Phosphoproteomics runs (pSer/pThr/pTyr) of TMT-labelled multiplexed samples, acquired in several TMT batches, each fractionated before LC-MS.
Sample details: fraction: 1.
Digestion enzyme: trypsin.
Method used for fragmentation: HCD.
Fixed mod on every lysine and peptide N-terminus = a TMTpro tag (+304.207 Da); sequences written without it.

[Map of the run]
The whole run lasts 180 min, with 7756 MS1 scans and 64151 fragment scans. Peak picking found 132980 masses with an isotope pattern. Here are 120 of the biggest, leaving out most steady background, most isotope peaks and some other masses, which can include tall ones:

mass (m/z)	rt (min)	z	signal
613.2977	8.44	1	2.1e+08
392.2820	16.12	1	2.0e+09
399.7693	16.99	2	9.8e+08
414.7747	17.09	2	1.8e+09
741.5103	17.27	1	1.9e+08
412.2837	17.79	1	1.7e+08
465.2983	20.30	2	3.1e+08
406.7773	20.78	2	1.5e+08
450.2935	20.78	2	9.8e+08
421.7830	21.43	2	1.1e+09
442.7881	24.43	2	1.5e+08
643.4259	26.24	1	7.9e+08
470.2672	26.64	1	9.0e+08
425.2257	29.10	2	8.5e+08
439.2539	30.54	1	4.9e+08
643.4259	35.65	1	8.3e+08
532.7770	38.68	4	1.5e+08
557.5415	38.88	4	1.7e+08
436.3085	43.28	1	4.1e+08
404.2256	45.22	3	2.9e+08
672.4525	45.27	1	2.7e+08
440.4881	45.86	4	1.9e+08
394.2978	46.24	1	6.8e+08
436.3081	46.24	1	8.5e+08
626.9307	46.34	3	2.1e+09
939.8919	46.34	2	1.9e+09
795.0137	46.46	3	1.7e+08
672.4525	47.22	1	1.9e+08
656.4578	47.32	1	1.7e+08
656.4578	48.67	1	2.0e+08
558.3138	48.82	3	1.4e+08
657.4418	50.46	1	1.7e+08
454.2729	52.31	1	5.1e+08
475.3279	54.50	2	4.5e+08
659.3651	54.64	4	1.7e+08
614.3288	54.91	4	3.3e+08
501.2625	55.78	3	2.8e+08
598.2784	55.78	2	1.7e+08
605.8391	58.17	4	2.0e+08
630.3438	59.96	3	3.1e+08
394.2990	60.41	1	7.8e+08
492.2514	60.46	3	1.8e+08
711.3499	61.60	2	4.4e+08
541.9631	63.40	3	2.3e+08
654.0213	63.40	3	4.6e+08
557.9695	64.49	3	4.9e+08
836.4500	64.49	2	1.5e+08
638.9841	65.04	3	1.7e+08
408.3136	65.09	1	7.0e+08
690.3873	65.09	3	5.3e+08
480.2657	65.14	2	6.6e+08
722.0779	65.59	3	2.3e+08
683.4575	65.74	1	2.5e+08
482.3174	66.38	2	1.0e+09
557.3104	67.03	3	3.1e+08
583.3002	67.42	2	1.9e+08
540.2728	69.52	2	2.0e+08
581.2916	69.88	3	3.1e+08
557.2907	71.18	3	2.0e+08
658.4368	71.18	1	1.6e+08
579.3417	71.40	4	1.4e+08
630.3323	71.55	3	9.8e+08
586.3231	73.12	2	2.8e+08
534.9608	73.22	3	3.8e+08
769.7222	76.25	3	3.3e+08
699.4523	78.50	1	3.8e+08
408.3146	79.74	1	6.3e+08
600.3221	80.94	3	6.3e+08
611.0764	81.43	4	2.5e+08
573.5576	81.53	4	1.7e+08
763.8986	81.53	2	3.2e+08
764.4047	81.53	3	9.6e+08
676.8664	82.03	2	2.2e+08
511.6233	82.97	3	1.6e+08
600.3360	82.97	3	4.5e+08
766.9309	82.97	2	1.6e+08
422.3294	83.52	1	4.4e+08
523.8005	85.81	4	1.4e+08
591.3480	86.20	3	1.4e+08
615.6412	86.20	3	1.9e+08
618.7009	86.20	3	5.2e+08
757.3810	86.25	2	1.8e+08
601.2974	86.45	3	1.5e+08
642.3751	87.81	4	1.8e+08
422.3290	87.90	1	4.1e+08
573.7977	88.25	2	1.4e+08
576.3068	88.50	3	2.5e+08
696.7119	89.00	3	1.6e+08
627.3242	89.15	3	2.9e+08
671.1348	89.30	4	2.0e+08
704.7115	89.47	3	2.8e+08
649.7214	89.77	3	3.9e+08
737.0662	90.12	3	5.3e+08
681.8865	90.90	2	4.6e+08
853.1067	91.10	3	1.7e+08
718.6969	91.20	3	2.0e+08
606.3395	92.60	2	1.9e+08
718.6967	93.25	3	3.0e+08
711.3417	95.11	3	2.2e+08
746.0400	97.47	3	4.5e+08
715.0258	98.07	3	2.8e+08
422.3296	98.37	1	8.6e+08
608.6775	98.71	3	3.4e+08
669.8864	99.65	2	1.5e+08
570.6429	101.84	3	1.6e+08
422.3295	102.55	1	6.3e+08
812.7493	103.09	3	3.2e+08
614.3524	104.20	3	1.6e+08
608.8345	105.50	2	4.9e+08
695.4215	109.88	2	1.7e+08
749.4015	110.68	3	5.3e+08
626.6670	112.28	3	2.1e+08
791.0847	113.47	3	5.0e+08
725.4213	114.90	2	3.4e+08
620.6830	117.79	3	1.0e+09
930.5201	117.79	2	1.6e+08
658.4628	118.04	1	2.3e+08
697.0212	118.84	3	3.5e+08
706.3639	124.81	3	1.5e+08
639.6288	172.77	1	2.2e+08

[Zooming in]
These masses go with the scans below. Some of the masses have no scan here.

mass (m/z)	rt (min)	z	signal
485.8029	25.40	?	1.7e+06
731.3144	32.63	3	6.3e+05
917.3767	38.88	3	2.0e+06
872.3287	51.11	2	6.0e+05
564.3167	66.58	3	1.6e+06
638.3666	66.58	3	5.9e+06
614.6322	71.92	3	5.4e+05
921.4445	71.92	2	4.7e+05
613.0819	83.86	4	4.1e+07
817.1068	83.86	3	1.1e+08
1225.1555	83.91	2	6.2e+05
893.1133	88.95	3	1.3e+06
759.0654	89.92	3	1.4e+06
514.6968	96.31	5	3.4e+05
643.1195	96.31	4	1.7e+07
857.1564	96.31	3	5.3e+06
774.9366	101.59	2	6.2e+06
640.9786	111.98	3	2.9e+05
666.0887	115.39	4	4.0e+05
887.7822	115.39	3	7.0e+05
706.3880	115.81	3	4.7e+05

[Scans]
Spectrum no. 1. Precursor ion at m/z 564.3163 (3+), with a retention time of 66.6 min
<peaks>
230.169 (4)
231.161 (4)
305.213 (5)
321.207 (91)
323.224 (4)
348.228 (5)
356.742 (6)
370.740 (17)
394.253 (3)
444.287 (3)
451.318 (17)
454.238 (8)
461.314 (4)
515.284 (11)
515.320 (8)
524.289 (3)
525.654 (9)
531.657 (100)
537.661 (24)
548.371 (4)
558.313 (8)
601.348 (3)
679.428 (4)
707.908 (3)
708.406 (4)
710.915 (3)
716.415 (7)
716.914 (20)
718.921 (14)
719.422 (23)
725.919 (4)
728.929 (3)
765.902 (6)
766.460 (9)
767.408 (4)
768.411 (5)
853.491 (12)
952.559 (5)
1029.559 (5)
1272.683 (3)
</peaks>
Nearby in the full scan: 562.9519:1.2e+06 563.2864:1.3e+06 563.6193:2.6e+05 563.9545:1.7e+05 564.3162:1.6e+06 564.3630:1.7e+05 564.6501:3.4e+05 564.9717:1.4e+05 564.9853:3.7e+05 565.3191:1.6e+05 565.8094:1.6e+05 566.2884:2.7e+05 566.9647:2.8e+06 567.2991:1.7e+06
Ranked matches:
- RPT[Phospho]VSSDLK (firm)
Ions assigned: 531.657 prec-98(3+) | 321.207 b_3-98(2+) | 370.740 b_4-98(2+) | 451.318 y_1 | 853.491 y_5 | 515.284 b_7-98(2+) | 766.460 y_4 | 558.313 prec-18(3+) | 454.238 b_5-18(2+) | 305.213 tag ion | 1029.559 b_7-98 | 952.559 y_6 | 679.428 y_3 | 231.161 b_1(2+) | 461.314 b_1

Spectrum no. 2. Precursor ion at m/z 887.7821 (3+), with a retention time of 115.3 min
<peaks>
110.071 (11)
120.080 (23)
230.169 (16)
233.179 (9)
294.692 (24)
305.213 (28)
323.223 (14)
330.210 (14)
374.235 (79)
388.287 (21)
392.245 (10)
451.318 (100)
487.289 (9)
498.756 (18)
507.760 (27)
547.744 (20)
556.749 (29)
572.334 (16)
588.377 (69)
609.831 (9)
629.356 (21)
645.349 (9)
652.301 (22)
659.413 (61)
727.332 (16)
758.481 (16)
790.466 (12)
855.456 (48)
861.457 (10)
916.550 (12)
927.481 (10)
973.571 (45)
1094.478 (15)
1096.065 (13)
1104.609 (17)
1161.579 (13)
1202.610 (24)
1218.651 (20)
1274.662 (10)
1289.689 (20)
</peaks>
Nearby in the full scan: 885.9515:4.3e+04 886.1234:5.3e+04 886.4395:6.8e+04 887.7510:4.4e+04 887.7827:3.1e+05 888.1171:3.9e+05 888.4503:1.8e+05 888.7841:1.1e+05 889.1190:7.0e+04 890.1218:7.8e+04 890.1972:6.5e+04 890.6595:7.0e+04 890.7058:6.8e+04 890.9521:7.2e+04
Ranked matches:
- S[Phospho]PTGPSNSFLANMGGTVAHK (good)
- SPT[Phospho]GPSNSFLANMGGTVAHK (speculative)
The site of the modification is ambiguous.
Ions assigned (best match): 451.318 y_1 | 588.377 y_2 | 659.413 y_3 | 973.571 y_7 | 305.213 tag ion | 294.692 y_2(2+) | 120.080 immonium F | 652.301 b_3-18 | 629.356 b_4-98 | 1218.651 y_9 | 1289.689 y_10 | 1104.609 y_8 | 727.332 b_4 | 572.334 b_3-98 | 758.481 y_4 | 1094.478 b_8-18 | 330.210 y_3(2+) | 1161.579 b_9-98 | 916.550 y_6 | 110.071 immonium H | 1274.662 b_10-98 | 927.481 b_7-98 | 487.289 y_7(2+) | 609.831 y_9(2+) | 645.349 y_10(2+)

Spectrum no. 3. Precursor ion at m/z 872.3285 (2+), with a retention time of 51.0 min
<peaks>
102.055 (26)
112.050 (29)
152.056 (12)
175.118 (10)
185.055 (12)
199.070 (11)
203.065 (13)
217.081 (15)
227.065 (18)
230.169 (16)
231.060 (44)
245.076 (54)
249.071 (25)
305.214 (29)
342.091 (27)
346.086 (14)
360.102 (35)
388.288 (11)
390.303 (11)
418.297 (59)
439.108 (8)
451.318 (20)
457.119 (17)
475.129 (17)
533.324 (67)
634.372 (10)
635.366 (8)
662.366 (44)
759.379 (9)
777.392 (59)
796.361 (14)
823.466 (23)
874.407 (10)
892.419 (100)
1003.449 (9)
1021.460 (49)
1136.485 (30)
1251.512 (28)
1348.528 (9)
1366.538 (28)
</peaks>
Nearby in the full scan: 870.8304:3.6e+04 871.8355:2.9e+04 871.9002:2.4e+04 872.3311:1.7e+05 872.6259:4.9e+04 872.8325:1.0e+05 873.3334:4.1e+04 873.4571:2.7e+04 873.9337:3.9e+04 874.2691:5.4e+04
Ranked matches:
- LDEDDEDDDEDD (firm)
Ions assigned: 892.419 b_5 | 533.324 b_2 | 418.297 b_1 | 777.392 b_4 | 245.076 int(DE) | 1021.460 b_6 | 231.060 y_2-18 | 662.366 b_3 | 360.102 y_3-18 | 1136.485 b_7 | 305.214 tag ion | 1366.538 b_9 | 1251.512 b_8 | 102.055 immonium E | 249.071 y_2 | 227.065 int(DE-18) | 475.129 y_4-18 | 217.081 int(DE-28) | 346.086 int(DDD) | 390.303 a_1 | 874.407 b_5-18 | 634.372 a_3 | 1003.449 b_6-18 | 759.379 b_4-18 | 1348.528 b_9-18

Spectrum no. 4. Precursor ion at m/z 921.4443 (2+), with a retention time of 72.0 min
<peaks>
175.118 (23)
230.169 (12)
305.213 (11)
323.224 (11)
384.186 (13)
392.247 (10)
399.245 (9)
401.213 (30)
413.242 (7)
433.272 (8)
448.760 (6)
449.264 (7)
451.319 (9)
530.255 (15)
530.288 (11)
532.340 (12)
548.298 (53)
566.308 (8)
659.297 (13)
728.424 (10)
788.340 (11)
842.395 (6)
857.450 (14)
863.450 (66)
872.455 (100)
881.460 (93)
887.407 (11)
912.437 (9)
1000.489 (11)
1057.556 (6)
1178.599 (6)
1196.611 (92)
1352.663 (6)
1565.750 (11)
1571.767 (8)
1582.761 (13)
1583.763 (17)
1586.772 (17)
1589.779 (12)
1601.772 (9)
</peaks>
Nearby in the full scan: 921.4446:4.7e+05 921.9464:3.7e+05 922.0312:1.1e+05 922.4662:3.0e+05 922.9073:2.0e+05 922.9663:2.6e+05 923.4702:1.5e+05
Ranked matches:
- SSS[Phospho]PVLVEEEPER (good)
- SS[Phospho]SPVLVEEEPER (speculative)
The site of the modification is ambiguous.
Ions assigned (best match): 872.455 prec-98(2+) | 1196.611 y_10 | 548.298 b_3-98 | 401.213 y_3 | 175.118 y_1 | 530.255 y_4 | 384.186 y_3-17 | 659.297 y_5 | 305.213 tag ion | 1000.489 y_8 | 788.340 y_6 | 887.407 y_7 | 392.247 b_1 | 912.437 prec-18(2+) | 842.395 b_5 | 1352.663 y_12-98 | 1178.599 y_10-18

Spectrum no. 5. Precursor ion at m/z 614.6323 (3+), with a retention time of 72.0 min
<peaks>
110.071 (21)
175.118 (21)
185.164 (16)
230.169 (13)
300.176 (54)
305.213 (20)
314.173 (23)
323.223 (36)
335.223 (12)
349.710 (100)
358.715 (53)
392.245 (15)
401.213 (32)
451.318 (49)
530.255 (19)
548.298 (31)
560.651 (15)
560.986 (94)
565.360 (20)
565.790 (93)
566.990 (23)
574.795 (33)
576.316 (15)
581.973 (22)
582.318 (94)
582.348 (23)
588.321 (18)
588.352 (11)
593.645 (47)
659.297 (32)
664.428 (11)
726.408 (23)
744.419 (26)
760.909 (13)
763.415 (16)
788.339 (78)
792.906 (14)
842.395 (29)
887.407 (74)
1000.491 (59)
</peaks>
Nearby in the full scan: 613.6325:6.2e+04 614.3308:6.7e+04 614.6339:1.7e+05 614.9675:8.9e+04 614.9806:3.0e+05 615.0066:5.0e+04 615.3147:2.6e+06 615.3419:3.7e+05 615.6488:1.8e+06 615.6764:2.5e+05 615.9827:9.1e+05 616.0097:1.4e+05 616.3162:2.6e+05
Same neutral mass as scan 4, in a different charge state and at about the same time. Shared peaks include that scan's b_5, y_1, y_3, y_4, y_5, y_6, y_7 and y_8.
Ranked matches:
- SSS[Phospho]PVLVEEEPER (fair)
- SS[Phospho]SPVLVEEEPER (speculative)
The site of the modification is ambiguous.
Ions assigned (best match): 788.339 y_6 | 887.407 y_7 | 1000.491 y_8 | 659.297 y_5 | 401.213 y_3 | 548.298 b_3-98 | 842.395 b_5 | 744.419 b_5-98 | 581.973 prec-98(3+) | 175.118 y_1 | 305.213 tag ion | 530.255 y_4 | 392.245 b_1

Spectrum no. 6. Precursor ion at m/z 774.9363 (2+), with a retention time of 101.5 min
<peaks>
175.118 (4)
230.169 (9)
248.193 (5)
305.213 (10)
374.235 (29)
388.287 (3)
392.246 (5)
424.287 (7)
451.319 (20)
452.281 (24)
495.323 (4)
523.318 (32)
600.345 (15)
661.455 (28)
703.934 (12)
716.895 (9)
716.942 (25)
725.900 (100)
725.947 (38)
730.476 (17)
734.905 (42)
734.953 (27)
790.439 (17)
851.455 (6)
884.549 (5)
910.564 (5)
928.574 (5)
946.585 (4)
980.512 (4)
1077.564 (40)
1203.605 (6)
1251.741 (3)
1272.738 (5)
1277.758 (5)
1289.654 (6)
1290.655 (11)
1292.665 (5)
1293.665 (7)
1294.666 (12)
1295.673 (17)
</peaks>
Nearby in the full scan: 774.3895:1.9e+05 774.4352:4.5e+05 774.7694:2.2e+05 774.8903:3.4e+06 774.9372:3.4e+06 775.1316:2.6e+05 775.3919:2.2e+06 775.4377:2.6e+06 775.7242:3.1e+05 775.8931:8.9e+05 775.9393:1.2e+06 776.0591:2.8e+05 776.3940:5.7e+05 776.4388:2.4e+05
Ranked matches:
- FAPTS[Phospho]PLK (good)
Ions assigned: 725.947 prec-98(2+) | 523.318 b_2 | 661.455 y_3 | 452.281 b_1 | 451.319 y_1 | 790.439 b_5-98 | 730.476 y_4-98 | 305.213 tag ion | 424.287 a_1 | 928.574 y_6-98 | 495.323 a_2

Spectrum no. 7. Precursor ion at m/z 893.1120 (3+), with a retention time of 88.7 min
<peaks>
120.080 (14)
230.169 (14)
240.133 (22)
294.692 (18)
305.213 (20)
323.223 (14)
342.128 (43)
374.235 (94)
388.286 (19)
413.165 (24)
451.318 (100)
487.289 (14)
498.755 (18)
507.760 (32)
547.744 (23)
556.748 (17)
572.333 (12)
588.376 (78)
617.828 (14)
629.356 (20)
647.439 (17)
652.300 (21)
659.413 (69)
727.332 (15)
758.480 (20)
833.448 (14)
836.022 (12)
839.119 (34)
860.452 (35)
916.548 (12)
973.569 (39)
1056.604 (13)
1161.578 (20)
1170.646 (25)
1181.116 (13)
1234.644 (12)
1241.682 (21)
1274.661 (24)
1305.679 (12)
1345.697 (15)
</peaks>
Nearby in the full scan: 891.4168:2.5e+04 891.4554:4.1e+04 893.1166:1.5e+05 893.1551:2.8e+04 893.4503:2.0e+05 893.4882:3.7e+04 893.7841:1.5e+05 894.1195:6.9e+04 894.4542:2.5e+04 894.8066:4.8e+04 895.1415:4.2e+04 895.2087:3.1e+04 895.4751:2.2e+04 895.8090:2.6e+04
Relative to scan 2, the neutral mass is about 15.99 Da heavier. Shared peaks include that scan's y_1, y_2, y_2(2+), y_3, y_4, y_6, y_7 and y_7(2+). Shifted by that mass, divided by the ion's charge: that scan's y_9 to 1234.644, y_9(2+) to 617.828, y_10 to 1305.679.
Ranked matches:
- S[Phospho]PTGPSNSFLANM[Oxidation]GGTVAHK (firm)
Ions assigned: 451.318 y_1 | 588.376 y_2 | 659.413 y_3 | 973.569 y_7 | 860.452 prec-98(3+) | 1170.646 y_9-64 | 1274.661 b_10-98 | 652.300 b_3-18 | 1241.682 y_10-64 | 305.213 tag ion | 1161.578 b_9-98 | 629.356 b_4-98 | 758.480 y_4 | 294.692 y_2(2+) | 727.332 b_4 | 1345.697 b_11-98 | 120.080 immonium F | 487.289 y_7(2+) | 617.828 y_9(2+) | 1056.604 y_8-64 | 916.548 y_6 | 1234.644 y_9 | 572.333 b_3-98 | 1305.679 y_10

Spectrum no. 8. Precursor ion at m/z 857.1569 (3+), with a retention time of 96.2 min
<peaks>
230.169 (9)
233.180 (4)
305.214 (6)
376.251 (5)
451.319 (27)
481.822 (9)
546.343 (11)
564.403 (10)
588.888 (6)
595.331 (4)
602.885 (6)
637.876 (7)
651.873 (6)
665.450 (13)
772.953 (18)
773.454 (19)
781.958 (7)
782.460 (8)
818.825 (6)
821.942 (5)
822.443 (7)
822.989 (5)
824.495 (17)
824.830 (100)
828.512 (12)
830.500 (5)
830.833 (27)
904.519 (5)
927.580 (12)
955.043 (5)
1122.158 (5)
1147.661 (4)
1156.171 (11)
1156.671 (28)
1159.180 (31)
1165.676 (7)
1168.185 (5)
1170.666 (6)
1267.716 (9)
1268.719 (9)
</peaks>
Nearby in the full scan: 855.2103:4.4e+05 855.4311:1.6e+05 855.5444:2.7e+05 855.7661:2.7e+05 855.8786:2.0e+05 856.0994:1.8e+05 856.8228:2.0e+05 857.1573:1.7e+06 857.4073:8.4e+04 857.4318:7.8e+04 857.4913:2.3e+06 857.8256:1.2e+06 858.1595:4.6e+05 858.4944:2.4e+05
Ranked matches:
- RKS[Phospho]ELPQDVYTIK (firm)
Ions assigned: 451.319 y_1 | 773.454 b_8-98(2+) iso1 | 772.953 b_8-98(2+) | 824.495 prec-98(3+) | 665.450 y_3 | 828.512 y_4 | 927.580 y_5 | 546.343 b_4-98(2+) | 564.403 y_2 | 1268.719 y_8 iso1 | 1267.716 y_8 | 481.822 b_3-98(2+) | 822.443 b_8(2+) iso1 | 305.214 tag ion | 1170.666 y_7 | 602.885 b_5-98(2+) | 651.873 b_5(2+) | 821.942 b_8(2+) | 595.331 b_4(2+)

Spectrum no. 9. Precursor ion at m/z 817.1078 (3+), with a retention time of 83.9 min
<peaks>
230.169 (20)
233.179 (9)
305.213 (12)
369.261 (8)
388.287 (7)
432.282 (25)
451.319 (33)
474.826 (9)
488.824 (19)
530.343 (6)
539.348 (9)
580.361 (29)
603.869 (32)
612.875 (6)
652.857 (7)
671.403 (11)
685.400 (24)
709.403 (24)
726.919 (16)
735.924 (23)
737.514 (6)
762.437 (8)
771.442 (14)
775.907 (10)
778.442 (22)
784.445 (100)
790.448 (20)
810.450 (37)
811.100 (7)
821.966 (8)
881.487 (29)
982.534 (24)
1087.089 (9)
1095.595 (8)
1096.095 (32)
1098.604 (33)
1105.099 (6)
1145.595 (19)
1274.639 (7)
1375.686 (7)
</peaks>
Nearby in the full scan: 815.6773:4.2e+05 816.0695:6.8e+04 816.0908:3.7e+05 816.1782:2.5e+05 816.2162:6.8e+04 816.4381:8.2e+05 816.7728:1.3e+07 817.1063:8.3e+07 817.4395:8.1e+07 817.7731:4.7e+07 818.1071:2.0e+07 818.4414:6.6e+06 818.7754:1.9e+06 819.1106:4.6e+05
Ranked matches:
- KGS[Phospho]ITEYTATEEK (firm)
Ions assigned: 784.445 prec-98(3+) | 810.450 y_4 | 451.319 y_1 | 603.869 b_6-98(2+) | 881.487 y_5 | 580.361 y_2 | 432.282 b_3-98(2+) | 685.400 b_7-98(2+) | 982.534 y_6 | 709.403 y_3 | 735.924 b_8-98(2+) | 1145.595 y_7 | 488.824 b_4-98(2+) | 771.442 b_9-98(2+) | 305.213 tag ion | 775.907 b_8-18(2+) | 539.348 b_5-98(2+) | 821.966 b_10-98(2+) | 369.261 b_1(2+) | 652.857 b_6(2+) | 1375.686 y_9 | 1274.639 y_8 | 811.100 prec-18(3+) | 737.514 b_1

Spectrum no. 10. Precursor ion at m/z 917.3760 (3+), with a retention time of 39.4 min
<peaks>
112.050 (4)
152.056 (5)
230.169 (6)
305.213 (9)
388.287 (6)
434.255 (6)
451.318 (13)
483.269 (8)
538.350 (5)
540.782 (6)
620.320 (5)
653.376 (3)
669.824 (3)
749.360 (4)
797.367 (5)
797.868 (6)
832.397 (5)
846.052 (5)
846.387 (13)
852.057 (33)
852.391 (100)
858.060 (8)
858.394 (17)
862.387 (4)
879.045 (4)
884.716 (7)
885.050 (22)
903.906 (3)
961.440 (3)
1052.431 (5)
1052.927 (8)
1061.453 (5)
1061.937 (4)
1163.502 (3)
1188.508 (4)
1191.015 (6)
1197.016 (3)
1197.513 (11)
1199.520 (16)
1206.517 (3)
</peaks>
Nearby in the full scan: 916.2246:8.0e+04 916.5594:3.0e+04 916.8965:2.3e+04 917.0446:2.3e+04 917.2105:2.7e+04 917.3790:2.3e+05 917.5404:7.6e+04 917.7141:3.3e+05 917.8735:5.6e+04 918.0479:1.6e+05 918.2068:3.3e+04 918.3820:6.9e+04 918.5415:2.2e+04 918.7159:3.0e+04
Ranked matches:
- EGEET[Phospho]EGS[Phospho]EEEDRENDK (firm)
Ions assigned: 885.050 prec-98(3+) iso1 | 451.318 y_1 | 305.213 tag ion | 483.269 y_5(2+) | 884.716 prec-98(3+) | 434.255 b_1 | 797.868 y_11-98(2+) iso1 | 540.782 y_6(2+) | 797.367 y_11-98(2+) | 620.320 b_3 | 832.397 b_5-98 | 749.360 b_4 | 961.440 b_6-98 | 669.824 y_8(2+)

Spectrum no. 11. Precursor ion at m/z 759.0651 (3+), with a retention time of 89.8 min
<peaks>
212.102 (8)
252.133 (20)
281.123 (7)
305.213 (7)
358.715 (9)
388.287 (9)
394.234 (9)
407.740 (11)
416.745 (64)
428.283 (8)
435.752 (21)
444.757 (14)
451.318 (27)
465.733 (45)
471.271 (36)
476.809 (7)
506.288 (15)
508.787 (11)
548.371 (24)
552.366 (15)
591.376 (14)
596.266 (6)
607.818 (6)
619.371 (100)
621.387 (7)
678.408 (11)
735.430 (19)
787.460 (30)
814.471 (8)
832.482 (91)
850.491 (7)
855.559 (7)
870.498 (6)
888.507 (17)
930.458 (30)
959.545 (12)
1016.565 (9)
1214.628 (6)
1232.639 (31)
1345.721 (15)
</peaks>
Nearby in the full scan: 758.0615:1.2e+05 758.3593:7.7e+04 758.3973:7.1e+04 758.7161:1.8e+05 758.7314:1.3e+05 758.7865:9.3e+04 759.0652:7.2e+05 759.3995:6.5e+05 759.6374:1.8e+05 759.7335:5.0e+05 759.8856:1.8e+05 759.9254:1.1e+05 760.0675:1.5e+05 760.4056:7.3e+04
Ranked matches:
- SNLPATAGSEIPGGS[Phospho]TK (good)
Ions assigned: 619.371 b_3 | 832.482 y_6-98 | 416.745 y_6-98(2+) | 465.733 y_6(2+) | 1232.639 b_10 | 787.460 b_5 | 930.458 y_6 | 451.318 y_1 | 735.430 y_5-98 | 888.507 b_6 | 552.366 y_2 | 1345.721 b_11 | 506.288 b_2 | 591.376 a_3 | 959.545 b_7 | 678.408 y_4-98 | 1016.565 b_8 | 212.102 int(PGG) | 305.213 tag ion | 621.387 y_3-98 | 870.498 b_6-18 | 1214.628 b_10-18

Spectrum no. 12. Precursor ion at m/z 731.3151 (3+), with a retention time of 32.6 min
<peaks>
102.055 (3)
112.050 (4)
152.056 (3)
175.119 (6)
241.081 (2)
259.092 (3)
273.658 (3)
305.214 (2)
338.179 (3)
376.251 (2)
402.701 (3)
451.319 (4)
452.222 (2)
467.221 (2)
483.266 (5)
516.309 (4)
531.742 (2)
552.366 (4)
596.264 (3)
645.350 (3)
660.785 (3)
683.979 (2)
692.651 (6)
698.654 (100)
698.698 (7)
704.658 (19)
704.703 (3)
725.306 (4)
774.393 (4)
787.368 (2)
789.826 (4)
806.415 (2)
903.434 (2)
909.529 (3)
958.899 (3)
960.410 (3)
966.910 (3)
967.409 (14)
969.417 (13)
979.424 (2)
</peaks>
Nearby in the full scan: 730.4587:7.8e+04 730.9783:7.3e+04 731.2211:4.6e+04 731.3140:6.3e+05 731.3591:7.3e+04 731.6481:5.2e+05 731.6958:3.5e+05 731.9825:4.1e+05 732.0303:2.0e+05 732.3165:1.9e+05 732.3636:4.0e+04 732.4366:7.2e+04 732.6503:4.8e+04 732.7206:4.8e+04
Ranked matches:
- AGT[Phospho]EEEEEEEEQSRR (firm)
Ions assigned: 698.654 prec-98(3+) | 175.119 y_1 | 725.306 y_11(2+) | 789.826 y_12(2+) | 774.393 b_5-98 | 516.309 b_3-98 | 645.350 b_4-98 | 596.264 y_9(2+) | 660.785 y_10(2+) | 102.055 immonium E | 273.658 y_4(2+) | 402.701 y_6(2+) | 338.179 y_5(2+) | 259.092 int(EE) | 305.214 tag ion | 787.368 y_6-17 | 376.251 b_1 | 531.742 y_8(2+) | 467.221 y_7(2+) | 241.081 int(EE-18) | 903.434 b_6-98

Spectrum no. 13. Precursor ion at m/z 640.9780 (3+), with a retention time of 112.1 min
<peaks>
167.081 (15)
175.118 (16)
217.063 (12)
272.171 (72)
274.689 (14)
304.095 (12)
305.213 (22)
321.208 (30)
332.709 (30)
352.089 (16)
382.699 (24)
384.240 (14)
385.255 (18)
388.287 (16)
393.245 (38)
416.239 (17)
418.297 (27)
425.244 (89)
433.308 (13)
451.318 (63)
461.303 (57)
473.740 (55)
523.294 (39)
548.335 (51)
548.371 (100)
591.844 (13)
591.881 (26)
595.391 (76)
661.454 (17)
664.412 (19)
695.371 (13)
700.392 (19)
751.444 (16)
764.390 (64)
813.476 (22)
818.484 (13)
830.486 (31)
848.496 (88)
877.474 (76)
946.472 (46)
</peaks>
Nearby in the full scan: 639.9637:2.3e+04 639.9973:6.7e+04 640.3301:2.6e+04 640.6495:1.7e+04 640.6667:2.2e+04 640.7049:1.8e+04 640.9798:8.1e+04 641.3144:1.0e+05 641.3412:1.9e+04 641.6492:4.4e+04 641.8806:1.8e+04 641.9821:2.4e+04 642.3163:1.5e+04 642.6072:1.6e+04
Ranked matches:
- GVSM[Oxidation]S[Phospho]LPSS[Phospho]PLLPR (firm)
Ions assigned: 848.496 y_8-98 | 877.474 b_6-98 | 595.391 y_5 | 272.171 y_2 | 764.390 b_5-98 | 461.303 b_2 | 473.740 y_8(2+) | 548.335 b_3 | 946.472 y_8 | 332.709 y_6-98(2+) | 305.213 tag ion | 664.412 y_6-98 | 385.255 y_3 | 751.444 y_7-98 | 352.089 int(PSS[Phospho]) | 175.118 y_1 | 695.371 b_4 | 433.308 a_2

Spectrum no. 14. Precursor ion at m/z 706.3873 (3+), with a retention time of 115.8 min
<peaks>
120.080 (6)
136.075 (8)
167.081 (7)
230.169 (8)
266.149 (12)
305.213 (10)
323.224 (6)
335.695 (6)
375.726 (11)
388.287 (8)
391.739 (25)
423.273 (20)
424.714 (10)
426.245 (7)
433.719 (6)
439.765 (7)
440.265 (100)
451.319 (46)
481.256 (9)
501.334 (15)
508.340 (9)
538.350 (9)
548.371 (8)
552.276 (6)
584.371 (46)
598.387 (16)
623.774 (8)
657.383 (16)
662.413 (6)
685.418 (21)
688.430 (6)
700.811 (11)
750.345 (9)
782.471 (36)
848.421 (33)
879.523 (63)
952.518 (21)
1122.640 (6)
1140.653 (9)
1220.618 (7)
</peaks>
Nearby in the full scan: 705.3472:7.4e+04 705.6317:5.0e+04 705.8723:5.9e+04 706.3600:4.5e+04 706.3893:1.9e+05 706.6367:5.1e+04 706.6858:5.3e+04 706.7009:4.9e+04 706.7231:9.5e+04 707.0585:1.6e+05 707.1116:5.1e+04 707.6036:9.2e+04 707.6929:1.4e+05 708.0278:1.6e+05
Ranked matches:
- PVT[Phospho]PSLSTAPPSFK (firm)
Ions assigned: 440.265 y_5(2+) | 879.523 y_5 | 584.371 b_3-98 | 451.319 y_1 | 782.471 y_4 | 848.421 b_5-18 | 391.739 y_4(2+) | 685.418 y_3 | 598.387 y_2 | 501.334 b_2 | 266.149 int(APP) | 305.213 tag ion | 1140.653 b_9-98 | 1220.618 b_9-18 | 120.080 immonium F

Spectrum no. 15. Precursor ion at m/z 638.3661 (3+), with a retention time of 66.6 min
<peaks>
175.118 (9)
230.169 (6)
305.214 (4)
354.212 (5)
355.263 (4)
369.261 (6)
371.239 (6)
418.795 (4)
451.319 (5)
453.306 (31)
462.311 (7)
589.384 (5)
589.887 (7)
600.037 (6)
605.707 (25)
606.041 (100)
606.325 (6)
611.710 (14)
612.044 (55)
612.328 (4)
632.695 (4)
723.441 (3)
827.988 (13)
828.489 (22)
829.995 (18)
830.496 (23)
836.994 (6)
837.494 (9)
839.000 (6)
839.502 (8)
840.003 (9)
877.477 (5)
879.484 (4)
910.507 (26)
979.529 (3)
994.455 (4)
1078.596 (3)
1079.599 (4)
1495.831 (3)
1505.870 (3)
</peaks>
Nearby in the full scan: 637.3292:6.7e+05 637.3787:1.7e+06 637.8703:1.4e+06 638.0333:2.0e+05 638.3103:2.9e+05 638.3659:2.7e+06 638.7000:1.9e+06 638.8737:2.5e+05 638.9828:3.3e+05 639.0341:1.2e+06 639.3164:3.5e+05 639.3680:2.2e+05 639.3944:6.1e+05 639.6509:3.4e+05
Ranked matches:
- KVS[Phospho]PNVTQPVR (firm)
Ions assigned: 453.306 b_3-98(2+) | 910.507 y_8 | 605.707 prec-98(3+) | 175.118 y_1 | 371.239 y_3 | 369.261 b_1(2+) | 354.212 y_3-17 | 305.214 tag ion | 1079.599 y_10-98 iso1 | 418.795 b_2(2+) | 632.695 prec-17(3+) | 1078.596 y_10-98 | 979.529 y_9-98

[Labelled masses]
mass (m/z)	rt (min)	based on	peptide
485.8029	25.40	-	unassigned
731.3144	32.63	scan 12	AGT[Phospho]EEEEEEEEQSRR
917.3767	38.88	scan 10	EGEET[Phospho]EGS[Phospho]EEEDRENDK
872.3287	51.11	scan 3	LDEDDEDDDEDD
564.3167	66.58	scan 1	RPT[Phospho]VSSDLK
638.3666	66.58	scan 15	KVS[Phospho]PNVTQPVR
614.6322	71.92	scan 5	SSS[Phospho]PVLVEEEPER (site uncertain)
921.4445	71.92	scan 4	SSS[Phospho]PVLVEEEPER (site uncertain)
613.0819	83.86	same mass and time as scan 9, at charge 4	KGS[Phospho]ITEYTATEEK
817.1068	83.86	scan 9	KGS[Phospho]ITEYTATEEK
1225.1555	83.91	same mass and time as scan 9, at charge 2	KGS[Phospho]ITEYTATEEK
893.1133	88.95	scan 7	S[Phospho]PTGPSNSFLANM[Oxidation]GGTVAHK
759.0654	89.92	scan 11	SNLPATAGSEIPGGS[Phospho]TK
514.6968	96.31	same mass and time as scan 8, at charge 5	RKS[Phospho]ELPQDVYTIK
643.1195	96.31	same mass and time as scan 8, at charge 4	RKS[Phospho]ELPQDVYTIK
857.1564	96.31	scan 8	RKS[Phospho]ELPQDVYTIK
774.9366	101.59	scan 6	FAPTS[Phospho]PLK
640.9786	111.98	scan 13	GVSM[Oxidation]S[Phospho]LPSS[Phospho]PLLPR
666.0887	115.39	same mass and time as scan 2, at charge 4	S[Phospho]PTGPSNSFLANMGGTVAHK (site uncertain)
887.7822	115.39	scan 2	S[Phospho]PTGPSNSFLANMGGTVAHK (site uncertain)
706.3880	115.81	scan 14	PVT[Phospho]PSLSTAPPSFK